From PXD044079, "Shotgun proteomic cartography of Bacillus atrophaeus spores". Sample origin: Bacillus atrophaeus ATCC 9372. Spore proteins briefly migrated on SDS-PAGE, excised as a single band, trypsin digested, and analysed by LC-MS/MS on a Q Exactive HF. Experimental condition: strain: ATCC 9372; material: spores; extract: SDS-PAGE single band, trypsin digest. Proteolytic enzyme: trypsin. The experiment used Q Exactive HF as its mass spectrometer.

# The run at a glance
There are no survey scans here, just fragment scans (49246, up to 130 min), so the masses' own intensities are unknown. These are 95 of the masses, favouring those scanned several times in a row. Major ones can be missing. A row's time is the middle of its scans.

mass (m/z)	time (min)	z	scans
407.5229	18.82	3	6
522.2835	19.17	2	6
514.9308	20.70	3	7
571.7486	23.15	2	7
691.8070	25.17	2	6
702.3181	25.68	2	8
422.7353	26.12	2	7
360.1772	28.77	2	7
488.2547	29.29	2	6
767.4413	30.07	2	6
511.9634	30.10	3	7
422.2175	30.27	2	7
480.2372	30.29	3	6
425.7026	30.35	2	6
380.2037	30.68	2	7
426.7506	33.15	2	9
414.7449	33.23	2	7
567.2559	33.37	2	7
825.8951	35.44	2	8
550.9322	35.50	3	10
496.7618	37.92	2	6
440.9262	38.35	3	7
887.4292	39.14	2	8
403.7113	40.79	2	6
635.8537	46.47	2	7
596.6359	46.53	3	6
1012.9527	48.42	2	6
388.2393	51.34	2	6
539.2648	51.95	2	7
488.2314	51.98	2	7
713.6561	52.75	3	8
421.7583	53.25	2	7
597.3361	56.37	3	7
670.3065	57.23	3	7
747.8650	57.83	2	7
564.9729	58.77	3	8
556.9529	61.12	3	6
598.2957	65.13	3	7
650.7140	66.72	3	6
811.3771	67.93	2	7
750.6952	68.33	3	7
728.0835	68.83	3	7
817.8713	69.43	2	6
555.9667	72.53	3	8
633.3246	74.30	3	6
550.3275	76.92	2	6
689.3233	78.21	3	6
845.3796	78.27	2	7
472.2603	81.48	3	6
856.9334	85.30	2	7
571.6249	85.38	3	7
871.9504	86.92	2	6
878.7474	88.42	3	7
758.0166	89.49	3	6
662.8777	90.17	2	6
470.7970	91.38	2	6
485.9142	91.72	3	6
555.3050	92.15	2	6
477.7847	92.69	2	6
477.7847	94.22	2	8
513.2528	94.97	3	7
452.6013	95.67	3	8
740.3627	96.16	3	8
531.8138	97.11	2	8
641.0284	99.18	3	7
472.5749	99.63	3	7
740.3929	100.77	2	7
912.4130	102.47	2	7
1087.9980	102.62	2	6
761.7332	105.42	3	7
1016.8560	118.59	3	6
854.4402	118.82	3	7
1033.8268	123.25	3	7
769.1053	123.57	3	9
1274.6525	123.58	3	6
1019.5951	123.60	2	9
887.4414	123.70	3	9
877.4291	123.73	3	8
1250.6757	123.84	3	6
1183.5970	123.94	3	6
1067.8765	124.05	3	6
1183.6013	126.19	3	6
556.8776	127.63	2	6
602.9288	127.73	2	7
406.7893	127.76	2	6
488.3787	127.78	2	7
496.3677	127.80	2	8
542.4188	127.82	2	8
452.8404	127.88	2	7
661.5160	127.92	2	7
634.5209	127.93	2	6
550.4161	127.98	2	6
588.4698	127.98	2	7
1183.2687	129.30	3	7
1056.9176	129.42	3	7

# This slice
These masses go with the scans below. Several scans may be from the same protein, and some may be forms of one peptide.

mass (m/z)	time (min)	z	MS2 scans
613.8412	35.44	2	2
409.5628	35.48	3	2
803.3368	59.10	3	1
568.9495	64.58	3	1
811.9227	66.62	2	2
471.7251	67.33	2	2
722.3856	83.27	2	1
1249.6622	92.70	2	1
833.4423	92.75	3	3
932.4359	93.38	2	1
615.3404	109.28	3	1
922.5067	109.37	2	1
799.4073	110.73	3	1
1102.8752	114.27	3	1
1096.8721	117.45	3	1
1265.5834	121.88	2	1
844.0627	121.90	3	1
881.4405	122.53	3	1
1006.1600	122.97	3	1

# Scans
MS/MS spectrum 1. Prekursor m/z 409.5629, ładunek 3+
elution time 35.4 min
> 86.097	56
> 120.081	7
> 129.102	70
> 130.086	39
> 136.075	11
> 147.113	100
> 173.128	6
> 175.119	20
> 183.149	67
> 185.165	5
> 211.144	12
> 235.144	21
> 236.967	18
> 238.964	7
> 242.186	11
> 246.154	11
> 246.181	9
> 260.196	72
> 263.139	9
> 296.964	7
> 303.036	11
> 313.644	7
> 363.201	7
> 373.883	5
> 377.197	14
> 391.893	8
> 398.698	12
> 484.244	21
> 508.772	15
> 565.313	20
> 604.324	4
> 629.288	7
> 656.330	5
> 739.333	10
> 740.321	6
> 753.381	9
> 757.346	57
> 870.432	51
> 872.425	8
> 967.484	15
Putative peptide: PIQREEVDIK [high, 99%]
What each peak is:
m/z 86.097: L/I immonium
m/z 129.102: y1-18
m/z 130.086: y1-17
m/z 147.113: y1
m/z 183.149: a2
m/z 211.144: b2
m/z 242.186: y2-18
m/z 260.196: y2
m/z 377.197: b6^2
m/z 484.244: b8^2
m/z 508.772: y8^2
m/z 565.313: y9^2
m/z 753.381: b6
m/z 967.484: b8

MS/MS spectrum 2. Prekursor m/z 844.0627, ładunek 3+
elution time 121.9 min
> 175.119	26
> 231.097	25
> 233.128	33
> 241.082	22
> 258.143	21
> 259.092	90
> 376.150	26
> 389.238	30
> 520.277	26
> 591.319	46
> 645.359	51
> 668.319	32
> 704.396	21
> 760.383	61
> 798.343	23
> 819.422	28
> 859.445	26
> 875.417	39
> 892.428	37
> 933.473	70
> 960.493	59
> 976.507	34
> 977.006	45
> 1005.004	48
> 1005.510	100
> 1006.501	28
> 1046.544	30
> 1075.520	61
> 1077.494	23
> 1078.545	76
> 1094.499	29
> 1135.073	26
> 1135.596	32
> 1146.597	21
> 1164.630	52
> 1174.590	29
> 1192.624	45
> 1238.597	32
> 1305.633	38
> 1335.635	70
Putative peptide: LGFTMENVMAMGDSLNDIAMIEK [fairly high, 90%]
What each peak is:
m/z 258.143: y2-18
m/z 389.238: y3
m/z 520.277: y4
m/z 591.319: y5
m/z 704.396: y6
m/z 819.422: y7
m/z 892.428: b8
m/z 933.473: y8
m/z 1046.544: y9
m/z 1077.494: b10-17
m/z 1094.499: b10
m/z 1305.633: y12

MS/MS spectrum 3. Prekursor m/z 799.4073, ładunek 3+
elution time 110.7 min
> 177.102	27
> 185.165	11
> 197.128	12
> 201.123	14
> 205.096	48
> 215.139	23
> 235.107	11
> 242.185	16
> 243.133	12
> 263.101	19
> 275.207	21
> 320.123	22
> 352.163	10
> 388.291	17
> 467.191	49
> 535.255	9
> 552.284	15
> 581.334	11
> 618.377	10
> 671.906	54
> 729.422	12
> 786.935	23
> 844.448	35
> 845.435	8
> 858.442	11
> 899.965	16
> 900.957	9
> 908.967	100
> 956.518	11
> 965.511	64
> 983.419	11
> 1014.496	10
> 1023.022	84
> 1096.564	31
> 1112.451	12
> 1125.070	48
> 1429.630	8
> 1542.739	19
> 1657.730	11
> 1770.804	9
Putative peptide: FGFDIEDDDIRNEVLTELKK [high, 99%]
What each peak is:
m/z 177.102: a2
m/z 197.128: int. LT-18
m/z 205.096: b2
m/z 215.139: int. LT
m/z 235.107: int. FD-28
m/z 242.185: int. LK
m/z 243.133: int. IE
m/z 263.101: int. FD
m/z 275.207: y2
m/z 320.123: int. GFD
m/z 352.163: b3
m/z 388.291: y3
m/z 467.191: b4
m/z 618.377: y5
m/z 671.906: y11^2
m/z 729.422: y12^2
m/z 786.935: y13^2
m/z 844.448: y14^2
m/z 899.965: y15-18^2
m/z 908.967: y15^2
m/z 956.518: y16-18^2
m/z 965.511: y16^2
m/z 1014.496: y17-17^2
m/z 1023.022: y17^2
m/z 1096.564: y18^2
m/z 1125.070: y19^2

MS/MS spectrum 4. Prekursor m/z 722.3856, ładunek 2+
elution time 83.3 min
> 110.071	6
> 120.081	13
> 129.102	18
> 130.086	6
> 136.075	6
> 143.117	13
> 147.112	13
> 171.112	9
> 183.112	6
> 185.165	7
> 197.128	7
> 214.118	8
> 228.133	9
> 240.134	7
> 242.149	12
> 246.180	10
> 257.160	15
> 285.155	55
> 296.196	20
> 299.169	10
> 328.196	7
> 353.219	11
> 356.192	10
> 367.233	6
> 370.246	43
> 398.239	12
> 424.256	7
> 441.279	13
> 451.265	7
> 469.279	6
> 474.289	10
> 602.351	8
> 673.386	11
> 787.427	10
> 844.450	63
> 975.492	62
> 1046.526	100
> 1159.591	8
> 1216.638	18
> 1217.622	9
Putative peptide: AGVGIAMGNAQDIVK [high, 99%]
What each peak is:
m/z 129.102: y1-18
m/z 130.086: y1-17
m/z 143.117: int. GI-28
m/z 147.112: y1
m/z 171.112: int. GI
m/z 214.118: int. GVG
m/z 228.133: b3
m/z 242.149: int. GIA
m/z 246.180: y2
m/z 257.160: a4
m/z 285.155: b4
m/z 370.246: a5
m/z 398.239: b5
m/z 441.279: a6
m/z 451.265: b6-18
m/z 469.279: b6
m/z 474.289: y4
m/z 602.351: y5
m/z 673.386: y6
m/z 787.427: y7
m/z 844.450: y8
m/z 975.492: y9
m/z 1046.526: y10
m/z 1216.638: y12

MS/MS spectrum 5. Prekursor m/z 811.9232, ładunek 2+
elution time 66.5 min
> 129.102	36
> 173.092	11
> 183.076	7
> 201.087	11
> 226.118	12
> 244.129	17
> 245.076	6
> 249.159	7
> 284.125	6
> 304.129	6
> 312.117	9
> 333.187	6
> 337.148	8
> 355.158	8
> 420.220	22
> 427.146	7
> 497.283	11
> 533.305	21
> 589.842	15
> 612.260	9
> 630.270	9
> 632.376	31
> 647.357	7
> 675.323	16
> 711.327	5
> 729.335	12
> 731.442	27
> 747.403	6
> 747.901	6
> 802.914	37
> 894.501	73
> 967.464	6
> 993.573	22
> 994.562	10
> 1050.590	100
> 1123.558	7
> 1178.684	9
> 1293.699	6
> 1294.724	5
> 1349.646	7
Putative peptide: EAEDKGVYVVISTGR [high, 99%]
What each peak is:
m/z 173.092: a2
m/z 183.076: b2-18
m/z 201.087: b2
m/z 244.129: int. DK
m/z 245.076: int. ED
m/z 312.117: b3-18
m/z 333.187: y3
m/z 420.220: y4
m/z 427.146: b4-18
m/z 497.283: y9^2
m/z 533.305: y5
m/z 589.842: y11^2
m/z 612.260: b6-18
m/z 630.270: b6
m/z 632.376: y6
m/z 647.357: y12^2
m/z 711.327: b7-18
m/z 729.335: b7
m/z 731.442: y7
m/z 747.403: y14^2
m/z 747.901: y14^2 13C
m/z 802.914: prec-18^2
m/z 894.501: y8
m/z 993.573: y9
m/z 1050.590: y10
m/z 1178.684: y11
m/z 1293.699: y12

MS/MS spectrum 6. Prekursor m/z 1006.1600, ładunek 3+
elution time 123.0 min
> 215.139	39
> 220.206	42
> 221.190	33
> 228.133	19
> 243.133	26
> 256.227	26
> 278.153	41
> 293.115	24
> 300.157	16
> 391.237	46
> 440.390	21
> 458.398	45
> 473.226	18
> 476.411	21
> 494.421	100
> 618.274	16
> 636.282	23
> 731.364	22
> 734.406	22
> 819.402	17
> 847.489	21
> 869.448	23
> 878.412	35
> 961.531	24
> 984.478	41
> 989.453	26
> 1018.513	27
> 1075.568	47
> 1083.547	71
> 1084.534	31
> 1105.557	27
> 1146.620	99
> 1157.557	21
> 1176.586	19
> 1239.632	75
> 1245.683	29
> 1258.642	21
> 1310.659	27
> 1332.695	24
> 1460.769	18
Putative peptide: no peptide assigned

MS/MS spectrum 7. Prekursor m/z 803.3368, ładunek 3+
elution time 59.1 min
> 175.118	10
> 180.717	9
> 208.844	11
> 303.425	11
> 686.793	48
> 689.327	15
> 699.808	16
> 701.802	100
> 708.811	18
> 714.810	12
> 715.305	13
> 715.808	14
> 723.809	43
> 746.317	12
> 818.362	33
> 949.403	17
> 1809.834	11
Putative peptide: no reliable match

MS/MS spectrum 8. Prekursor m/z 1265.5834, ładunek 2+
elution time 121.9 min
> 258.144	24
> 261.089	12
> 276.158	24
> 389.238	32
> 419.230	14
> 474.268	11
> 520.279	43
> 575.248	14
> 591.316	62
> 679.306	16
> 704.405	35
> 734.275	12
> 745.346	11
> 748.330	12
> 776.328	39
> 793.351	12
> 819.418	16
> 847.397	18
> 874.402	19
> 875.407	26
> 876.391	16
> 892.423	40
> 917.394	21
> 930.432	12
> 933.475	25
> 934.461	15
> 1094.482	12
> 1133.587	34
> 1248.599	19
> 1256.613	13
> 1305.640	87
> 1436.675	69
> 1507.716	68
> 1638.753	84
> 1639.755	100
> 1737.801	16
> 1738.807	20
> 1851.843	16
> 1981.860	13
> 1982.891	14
Same neutral mass as scan 2, at another charge and at about the same time. The peaks in common include scan 2's b10, y3, y4, y5, y6, y7, y8 and y12.
Putative peptide: LGFTMENVMAMGDSLNDIAMIEK [high, 99%]
What each peak is:
m/z 258.144: y2-18
m/z 261.089: int. ME
m/z 276.158: y2
m/z 389.238: y3
m/z 419.230: b4
m/z 520.279: y4
m/z 591.316: y5
m/z 679.306: b6
m/z 704.405: y6
m/z 745.346: y14-18^2
m/z 776.328: b7-17
m/z 793.351: b7
m/z 819.418: y7
m/z 874.402: b8-18
m/z 875.407: b8-17
m/z 892.423: b8
m/z 933.475: y8
m/z 1094.482: b10
m/z 1133.587: y10
m/z 1248.599: y11
m/z 1305.640: y12
m/z 1436.675: y13
m/z 1507.716: y14
m/z 1638.753: y15
m/z 1639.755: y15 13C
m/z 1737.801: y16
m/z 1738.807: y16 13C
m/z 1851.843: y17

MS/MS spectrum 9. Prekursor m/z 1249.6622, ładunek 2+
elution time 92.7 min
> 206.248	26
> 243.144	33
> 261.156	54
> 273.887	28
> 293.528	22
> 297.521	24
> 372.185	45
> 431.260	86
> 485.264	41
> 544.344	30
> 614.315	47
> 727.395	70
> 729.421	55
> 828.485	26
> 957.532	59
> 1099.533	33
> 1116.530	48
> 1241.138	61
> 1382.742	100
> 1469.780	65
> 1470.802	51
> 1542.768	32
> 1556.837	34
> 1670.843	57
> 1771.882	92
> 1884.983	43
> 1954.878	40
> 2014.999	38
Putative peptide: NKELEITNSSPTNIEVNALGINK [high, 99%]
What each peak is:
m/z 243.144: b2
m/z 261.156: y2
m/z 372.185: b3
m/z 431.260: y4
m/z 485.264: b4
m/z 544.344: y5
m/z 614.315: b5
m/z 727.395: b6
m/z 729.421: y7
m/z 828.485: y8
m/z 957.532: y9
m/z 1099.533: b10-17
m/z 1241.138: prec-17^2
m/z 1382.742: y13
m/z 1469.780: y14
m/z 1556.837: y15
m/z 1670.843: b15
m/z 1884.983: y18

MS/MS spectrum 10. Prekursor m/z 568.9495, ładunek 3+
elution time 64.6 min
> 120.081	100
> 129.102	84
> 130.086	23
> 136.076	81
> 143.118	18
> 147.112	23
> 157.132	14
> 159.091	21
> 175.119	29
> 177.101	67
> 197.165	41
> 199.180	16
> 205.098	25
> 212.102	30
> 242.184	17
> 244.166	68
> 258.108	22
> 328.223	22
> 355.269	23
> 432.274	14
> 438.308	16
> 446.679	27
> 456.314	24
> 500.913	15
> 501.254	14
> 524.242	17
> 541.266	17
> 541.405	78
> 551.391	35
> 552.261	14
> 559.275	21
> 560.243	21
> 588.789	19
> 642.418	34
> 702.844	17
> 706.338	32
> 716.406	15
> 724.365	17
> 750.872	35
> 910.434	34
Putative peptide: GFPNLNNNKFEGEPK [fairly high, 90%]
What each peak is:
m/z 120.081: F immonium
m/z 129.102: y1-18
m/z 130.086: y1-17
m/z 147.112: y1
m/z 177.101: a2
m/z 205.098: b2
m/z 244.166: y2
m/z 541.266: y5-18
m/z 559.275: y5
m/z 588.789: y10^2
m/z 706.338: y6
m/z 750.872: y13^2

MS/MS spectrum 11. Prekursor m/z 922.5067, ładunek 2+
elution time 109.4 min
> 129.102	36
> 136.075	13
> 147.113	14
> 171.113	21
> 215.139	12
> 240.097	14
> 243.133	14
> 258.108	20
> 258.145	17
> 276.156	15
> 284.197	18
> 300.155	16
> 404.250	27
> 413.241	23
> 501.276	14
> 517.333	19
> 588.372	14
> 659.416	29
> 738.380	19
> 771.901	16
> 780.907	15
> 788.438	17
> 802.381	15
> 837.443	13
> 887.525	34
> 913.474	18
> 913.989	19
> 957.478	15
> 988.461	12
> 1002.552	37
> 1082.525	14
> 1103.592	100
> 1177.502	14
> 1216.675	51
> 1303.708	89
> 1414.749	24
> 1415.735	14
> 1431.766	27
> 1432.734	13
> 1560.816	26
Putative peptide: IGIEQSLTDVEAALKEK [high, 99%]
What each peak is:
m/z 129.102: y1-18
m/z 147.113: y1
m/z 171.113: b2
m/z 215.139: int. LT
m/z 240.097: int. EQ-18
m/z 243.133: int. IE
m/z 258.108: int. EQ
m/z 258.145: y2-18
m/z 276.156: y2
m/z 284.197: b3
m/z 300.155: int. GIE
m/z 404.250: y3
m/z 413.241: b4
m/z 517.333: y4
m/z 588.372: y5
m/z 659.416: y6
m/z 771.901: y14-18^2
m/z 780.907: y14^2
m/z 837.443: y15^2
m/z 887.525: y8
m/z 913.989: prec-17^2
m/z 957.478: b9
m/z 1002.552: y9
m/z 1103.592: y10
m/z 1216.675: y11
m/z 1303.708: y12
m/z 1414.749: y13-17
m/z 1431.766: y13
m/z 1560.816: y14

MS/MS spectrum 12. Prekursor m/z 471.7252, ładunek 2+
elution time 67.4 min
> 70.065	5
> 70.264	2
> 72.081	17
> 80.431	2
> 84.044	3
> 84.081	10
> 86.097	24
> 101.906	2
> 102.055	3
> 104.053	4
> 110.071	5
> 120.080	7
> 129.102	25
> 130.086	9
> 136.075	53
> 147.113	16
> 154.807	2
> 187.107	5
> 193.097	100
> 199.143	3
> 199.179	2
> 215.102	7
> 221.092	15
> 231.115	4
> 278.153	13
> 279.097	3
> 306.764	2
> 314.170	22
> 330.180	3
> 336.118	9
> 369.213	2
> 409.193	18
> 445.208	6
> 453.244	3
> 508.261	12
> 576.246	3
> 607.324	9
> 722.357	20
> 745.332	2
Putative peptide: GYDVVMMK [high, 99%]
What each peak is:
m/z 72.081: V immonium
m/z 84.081: K-17 immonium
m/z 104.053: M immonium
m/z 129.102: y1-18
m/z 130.086: y1-17
m/z 136.075: Y immonium
m/z 147.113: y1
m/z 187.107: int. DV-28
m/z 193.097: a2
m/z 199.143: int. VV
m/z 215.102: int. DV
m/z 221.092: b2
m/z 231.115: int. VM
m/z 278.153: y2
m/z 279.097: int. YD
m/z 314.170: int. DVV
m/z 336.118: b3
m/z 409.193: y3
m/z 445.208: int. DVVM
m/z 508.261: y4
m/z 607.324: y5
m/z 722.357: y6

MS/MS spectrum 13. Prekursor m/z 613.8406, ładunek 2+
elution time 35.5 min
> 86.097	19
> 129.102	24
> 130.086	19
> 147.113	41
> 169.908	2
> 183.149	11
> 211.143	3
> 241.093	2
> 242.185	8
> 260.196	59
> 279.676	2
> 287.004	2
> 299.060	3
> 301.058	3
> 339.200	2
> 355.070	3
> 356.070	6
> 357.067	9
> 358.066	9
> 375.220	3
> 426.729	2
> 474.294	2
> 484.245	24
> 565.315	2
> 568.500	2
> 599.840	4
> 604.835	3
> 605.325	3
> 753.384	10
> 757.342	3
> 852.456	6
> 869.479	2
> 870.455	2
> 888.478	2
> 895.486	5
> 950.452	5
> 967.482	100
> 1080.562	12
The same neutral mass as scan 1, at another charge and at about the same time. Shared peaks include scan 1's b2, b6, b8, b8^2, y1, y2 and y9^2.
Putative peptide: PIQREEVDIK [high, 99%]
What each peak is:
m/z 86.097: L/I immonium
m/z 129.102: y1-18
m/z 130.086: y1-17
m/z 147.113: y1
m/z 183.149: a2
m/z 211.143: b2
m/z 242.185: y2-18
m/z 260.196: y2
m/z 339.200: b3
m/z 375.220: y3
m/z 426.729: b7^2
m/z 474.294: y4
m/z 484.245: b8^2
m/z 565.315: y9^2
m/z 604.835: prec-18^2
m/z 605.325: prec-17^2
m/z 753.384: b6
m/z 852.456: b7
m/z 870.455: y7-18
m/z 888.478: y7
m/z 950.452: b8-17
m/z 967.482: b8
m/z 1080.562: b9

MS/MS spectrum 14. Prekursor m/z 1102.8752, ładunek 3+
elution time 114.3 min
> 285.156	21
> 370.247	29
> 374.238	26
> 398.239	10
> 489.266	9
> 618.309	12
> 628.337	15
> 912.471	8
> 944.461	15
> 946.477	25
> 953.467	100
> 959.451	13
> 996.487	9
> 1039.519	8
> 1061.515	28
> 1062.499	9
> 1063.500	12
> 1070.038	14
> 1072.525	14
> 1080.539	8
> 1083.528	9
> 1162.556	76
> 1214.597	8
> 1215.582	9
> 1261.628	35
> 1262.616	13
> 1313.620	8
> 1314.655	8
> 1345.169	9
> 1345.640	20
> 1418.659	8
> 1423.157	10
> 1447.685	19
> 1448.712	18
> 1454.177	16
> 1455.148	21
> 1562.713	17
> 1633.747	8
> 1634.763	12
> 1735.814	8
Putative peptide: AGVGIAM(+15.99)GNAQDIVKETADWVTDTNIEDGVAK as its M+2 isotope [high, 98%]
What each peak is:
m/z 285.156: b4
m/z 370.247: a5
m/z 374.238: y4
m/z 398.239: b5
m/z 489.266: y5
m/z 618.309: y6
m/z 946.477: y9
m/z 996.487: y18^2
m/z 1061.515: y10
m/z 1063.500: b21-17^2
m/z 1162.556: y11
m/z 1214.597: b13
m/z 1215.582: y22-17^2
m/z 1261.628: y12
m/z 1345.169: y25^2
m/z 1418.659: y26^2
m/z 1447.685: y13
m/z 1454.177: y27^2
m/z 1562.713: y14
m/z 1633.747: y15
m/z 1634.763: y15 13C

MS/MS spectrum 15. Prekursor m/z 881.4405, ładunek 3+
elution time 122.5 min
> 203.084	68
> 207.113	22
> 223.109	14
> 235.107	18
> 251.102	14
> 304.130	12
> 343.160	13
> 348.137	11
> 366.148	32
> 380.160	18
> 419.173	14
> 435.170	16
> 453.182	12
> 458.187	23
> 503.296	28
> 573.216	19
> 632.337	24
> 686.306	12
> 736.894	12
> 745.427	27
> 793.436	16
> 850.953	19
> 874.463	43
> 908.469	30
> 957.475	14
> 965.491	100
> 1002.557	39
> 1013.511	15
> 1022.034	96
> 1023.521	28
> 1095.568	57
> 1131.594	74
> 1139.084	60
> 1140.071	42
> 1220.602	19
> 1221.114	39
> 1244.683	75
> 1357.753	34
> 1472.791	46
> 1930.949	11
Putative peptide: MAYSFLNDDIDIIEKELEQTVR [high, 99%]
What each peak is:
m/z 203.084: b2
m/z 207.113: int. AY-28
m/z 223.109: int. YS-28
m/z 235.107: int. AY
m/z 251.102: int. YS
m/z 343.160: int. LND
m/z 348.137: b3-18
m/z 366.148: b3
m/z 435.170: b4-18
m/z 453.182: b4
m/z 458.187: int. LNDD
m/z 503.296: y4
m/z 632.337: y5
m/z 736.894: y12^2
m/z 745.427: y6
m/z 793.436: y13^2
m/z 850.953: y14^2
m/z 874.463: y7
m/z 908.469: y15^2
m/z 965.491: y16^2
m/z 1002.557: y8
m/z 1013.511: y17-17^2
m/z 1022.034: y17^2
m/z 1095.568: y18^2
m/z 1131.594: y9
m/z 1139.084: y19^2
m/z 1220.602: y20^2
m/z 1221.114: y20^2 13C
m/z 1244.683: y10
m/z 1357.753: y11
m/z 1472.791: y12

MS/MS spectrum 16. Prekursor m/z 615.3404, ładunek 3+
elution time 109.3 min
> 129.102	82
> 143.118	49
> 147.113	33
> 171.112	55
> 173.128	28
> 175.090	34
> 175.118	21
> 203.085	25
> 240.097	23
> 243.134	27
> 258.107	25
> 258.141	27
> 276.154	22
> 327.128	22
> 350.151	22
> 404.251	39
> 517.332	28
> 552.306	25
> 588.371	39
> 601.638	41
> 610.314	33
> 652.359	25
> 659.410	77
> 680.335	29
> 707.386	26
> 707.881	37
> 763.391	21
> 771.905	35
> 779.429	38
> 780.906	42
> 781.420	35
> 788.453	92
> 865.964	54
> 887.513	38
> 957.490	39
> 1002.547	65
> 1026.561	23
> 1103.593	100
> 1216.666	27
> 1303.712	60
The same neutral mass as scan 11, at another charge and at about the same time. Recurring here: scan 11's y5, y6, y8, y9, y10, y11, y12 and y14^2.
Putative peptide: IGIEQSLTDVEAALKEK [high, 99%]
What each peak is:
m/z 129.102: y1-18
m/z 143.118: a2
m/z 147.113: y1
m/z 171.112: b2
m/z 240.097: int. EQ-18
m/z 243.134: int. IE
m/z 258.107: int. EQ
m/z 258.141: y2-18
m/z 276.154: y2
m/z 404.251: y3
m/z 517.332: y4
m/z 552.306: y10^2
m/z 588.371: y5
m/z 610.314: b6-18
m/z 652.359: y12^2
m/z 659.410: y6
m/z 707.386: y13-18^2
m/z 707.881: y13-17^2
m/z 771.905: y14-18^2
m/z 780.906: y14^2
m/z 788.453: y7
m/z 865.964: y16^2
m/z 887.513: y8
m/z 957.490: b9
m/z 1002.547: y9
m/z 1103.593: y10
m/z 1216.666: y11
m/z 1303.712: y12

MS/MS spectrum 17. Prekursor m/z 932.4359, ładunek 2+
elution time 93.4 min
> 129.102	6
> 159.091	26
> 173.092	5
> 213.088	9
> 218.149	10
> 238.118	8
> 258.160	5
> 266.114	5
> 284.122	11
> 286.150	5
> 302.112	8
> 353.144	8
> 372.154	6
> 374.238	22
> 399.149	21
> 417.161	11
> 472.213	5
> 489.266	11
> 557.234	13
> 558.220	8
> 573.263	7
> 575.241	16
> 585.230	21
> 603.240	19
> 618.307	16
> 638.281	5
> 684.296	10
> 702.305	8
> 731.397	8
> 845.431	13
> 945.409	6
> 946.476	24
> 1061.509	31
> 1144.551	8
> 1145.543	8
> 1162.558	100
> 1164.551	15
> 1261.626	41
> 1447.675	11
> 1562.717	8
Putative peptide: ETADWVTDTNIEDGVAK [high, 99%]
What each peak is:
m/z 129.102: y1-18
m/z 159.091: W immonium
m/z 173.092: int. TA
m/z 213.088: b2-18
m/z 218.149: y2
m/z 284.122: b3-18
m/z 302.112: int. DW
m/z 374.238: y4
m/z 399.149: b4-18
m/z 417.161: b4
m/z 489.266: y5
m/z 573.263: y11-17^2
m/z 575.241: a5
m/z 585.230: b5-18
m/z 603.240: b5
m/z 618.307: y6
m/z 684.296: b6-18
m/z 702.305: b6
m/z 731.397: y7
m/z 845.431: y8
m/z 946.476: y9
m/z 1061.509: y10
m/z 1144.551: y11-18
m/z 1162.558: y11
m/z 1261.626: y12
m/z 1562.717: y14

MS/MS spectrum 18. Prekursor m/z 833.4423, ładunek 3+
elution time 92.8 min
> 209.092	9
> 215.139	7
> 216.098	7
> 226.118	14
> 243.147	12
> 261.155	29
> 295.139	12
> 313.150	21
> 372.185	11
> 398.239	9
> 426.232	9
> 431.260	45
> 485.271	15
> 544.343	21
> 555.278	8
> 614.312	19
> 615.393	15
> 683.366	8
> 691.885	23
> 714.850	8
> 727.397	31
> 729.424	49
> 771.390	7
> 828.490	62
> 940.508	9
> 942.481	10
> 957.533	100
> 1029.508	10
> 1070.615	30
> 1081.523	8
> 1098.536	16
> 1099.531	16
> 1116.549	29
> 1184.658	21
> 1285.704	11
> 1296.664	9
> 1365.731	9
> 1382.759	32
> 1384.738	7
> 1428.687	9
The same neutral mass as scan 9, in a different charge state and at about the same time. Shared peaks include scan 9's b6, y2, y4, y5, y7, y8, y9 and y13.
Putative peptide: NKELEITNSSPTNIEVNALGINK [high, 99%]
What each peak is:
m/z 215.139: int. IT
m/z 216.098: int. TN
m/z 226.118: b2-17
m/z 243.147: b2
m/z 261.155: y2
m/z 295.139: int. PTN-18
m/z 313.150: int. PTN
m/z 372.185: b3
m/z 398.239: int. VNAL
m/z 426.232: int. PTNI
m/z 431.260: y4
m/z 485.271: b4
m/z 544.343: y5
m/z 555.278: int. PTNIE
m/z 614.312: b5
m/z 683.366: y13-17^2
m/z 691.885: y13^2
m/z 714.850: b13^2
m/z 727.397: b6
m/z 729.424: y7
m/z 771.390: b14^2
m/z 828.490: y8
m/z 940.508: y9-17
m/z 942.481: b8
m/z 957.533: y9
m/z 1029.508: b9
m/z 1070.615: y10
m/z 1098.536: b10-18
m/z 1099.531: b10-17
m/z 1116.549: b10
m/z 1184.658: y11
m/z 1285.704: y12
m/z 1365.731: y13-17
m/z 1382.759: y13
m/z 1428.687: b13

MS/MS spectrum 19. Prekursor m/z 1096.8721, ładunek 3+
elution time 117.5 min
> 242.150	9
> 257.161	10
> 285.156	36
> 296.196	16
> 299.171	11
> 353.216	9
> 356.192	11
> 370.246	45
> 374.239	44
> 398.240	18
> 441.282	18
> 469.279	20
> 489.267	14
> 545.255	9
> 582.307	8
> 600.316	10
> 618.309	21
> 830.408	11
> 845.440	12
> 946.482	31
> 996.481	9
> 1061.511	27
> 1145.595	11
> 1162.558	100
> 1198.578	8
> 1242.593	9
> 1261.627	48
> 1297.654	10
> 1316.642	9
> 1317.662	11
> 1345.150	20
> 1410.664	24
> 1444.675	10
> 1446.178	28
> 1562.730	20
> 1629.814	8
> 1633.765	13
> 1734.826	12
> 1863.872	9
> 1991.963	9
Against scan 17, the neutral mass is about 1424.74 Da heavier. The peaks in common include scan 17's y5, y6, y8, y9, y10, y11, y12 and y14.
Putative peptide: AGVGIAMGNAQDIVKETADWVTDTNIEDGVAK [high, 99%]
What each peak is:
m/z 242.150: int. GIA
m/z 257.161: a4
m/z 285.156: b4
m/z 370.246: a5
m/z 374.239: y4
m/z 398.240: b5
m/z 441.282: a6
m/z 469.279: b6
m/z 489.267: y5
m/z 582.307: b7-18
m/z 600.316: b7
m/z 618.309: y6
m/z 845.440: y8
m/z 946.482: y9
m/z 996.481: y18^2
m/z 1061.511: y10
m/z 1162.558: y11
m/z 1198.578: b13
m/z 1261.627: y12
m/z 1297.654: b14
m/z 1316.642: y24^2
m/z 1345.150: y25^2
m/z 1410.664: y26^2
m/z 1446.178: y27^2
m/z 1562.730: y14
m/z 1633.765: y15
m/z 1734.826: y16
m/z 1863.872: y17
m/z 1991.963: y18

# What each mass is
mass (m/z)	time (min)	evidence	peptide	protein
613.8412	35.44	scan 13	PIQREEVDIK	Phosphoglycolate phosphatase (A0ABM5M4H1)
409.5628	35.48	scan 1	PIQREEVDIK	Phosphoglycolate phosphatase (A0ABM5M4H1)
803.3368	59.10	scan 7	unknown	-
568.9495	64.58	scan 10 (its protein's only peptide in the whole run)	GFPNLNNNKFEGEPK	sspK (rests on one peptide)
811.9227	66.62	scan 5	EAEDKGVYVVISTGR	Phosphoglycolate phosphatase (A0ABM5M4H1)
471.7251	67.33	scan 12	GYDVVMMK	UPF0180 protein BATR1942_04865 (A0ABM5LVP8)
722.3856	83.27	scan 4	AGVGIAMGNAQDIVK	Phosphoglycolate phosphatase (A0ABM5M4H1)
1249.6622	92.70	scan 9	NKELEITNSSPTNIEVNALGINK	Phosphoglycolate phosphatase (A0ABM5M4H1)
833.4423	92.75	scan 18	NKELEITNSSPTNIEVNALGINK	Phosphoglycolate phosphatase (A0ABM5M4H1)
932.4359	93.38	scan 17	ETADWVTDTNIEDGVAK	Phosphoglycolate phosphatase (A0ABM5M4H1)
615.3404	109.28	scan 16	IGIEQSLTDVEAALKEK	UPF0180 protein BATR1942_04865 (A0ABM5LVP8)
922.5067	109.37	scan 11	IGIEQSLTDVEAALKEK	UPF0180 protein BATR1942_04865 (A0ABM5LVP8)
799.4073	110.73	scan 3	FGFDIEDDDIRNEVLTELKK	Phosphoglycolate phosphatase (A0ABM5M4H1)
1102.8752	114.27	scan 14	AGVGIAM(+15.99)GNAQDIVKETADWVTDTNIEDGVAK as its M+2 isotope	Phosphoglycolate phosphatase (A0ABM5M4H1)
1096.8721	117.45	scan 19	AGVGIAMGNAQDIVKETADWVTDTNIEDGVAK	Phosphoglycolate phosphatase (A0ABM5M4H1)
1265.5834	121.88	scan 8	LGFTMENVMAMGDSLNDIAMIEK	Phosphoglycolate phosphatase (A0ABM5M4H1)
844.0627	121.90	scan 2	LGFTMENVMAMGDSLNDIAMIEK	Phosphoglycolate phosphatase (A0ABM5M4H1)
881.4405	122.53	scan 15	MAYSFLNDDIDIIEKELEQTVR	Heptaprenyl diphosphate synthase component II (A0ABM5LY11)
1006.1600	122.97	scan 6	unknown	-

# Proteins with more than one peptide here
- Scans 1, 2, 3, 4, 5, 8, 9, 13, 14, 17, 18 and 19: 8 peptides of Phosphoglycolate phosphatase (BATR1942_20735, A0ABM5M4H1). These scans cover residues 2-11, 38-52, 135-177 and 188-242 of its 249 residues.
- Scans 11, 12 and 16: 2 peptides of UPF0180 protein BATR1942_04865 (BATR1942_04865, A0ABM5LVP8). These scans cover residues 5-29 of its 81 residues.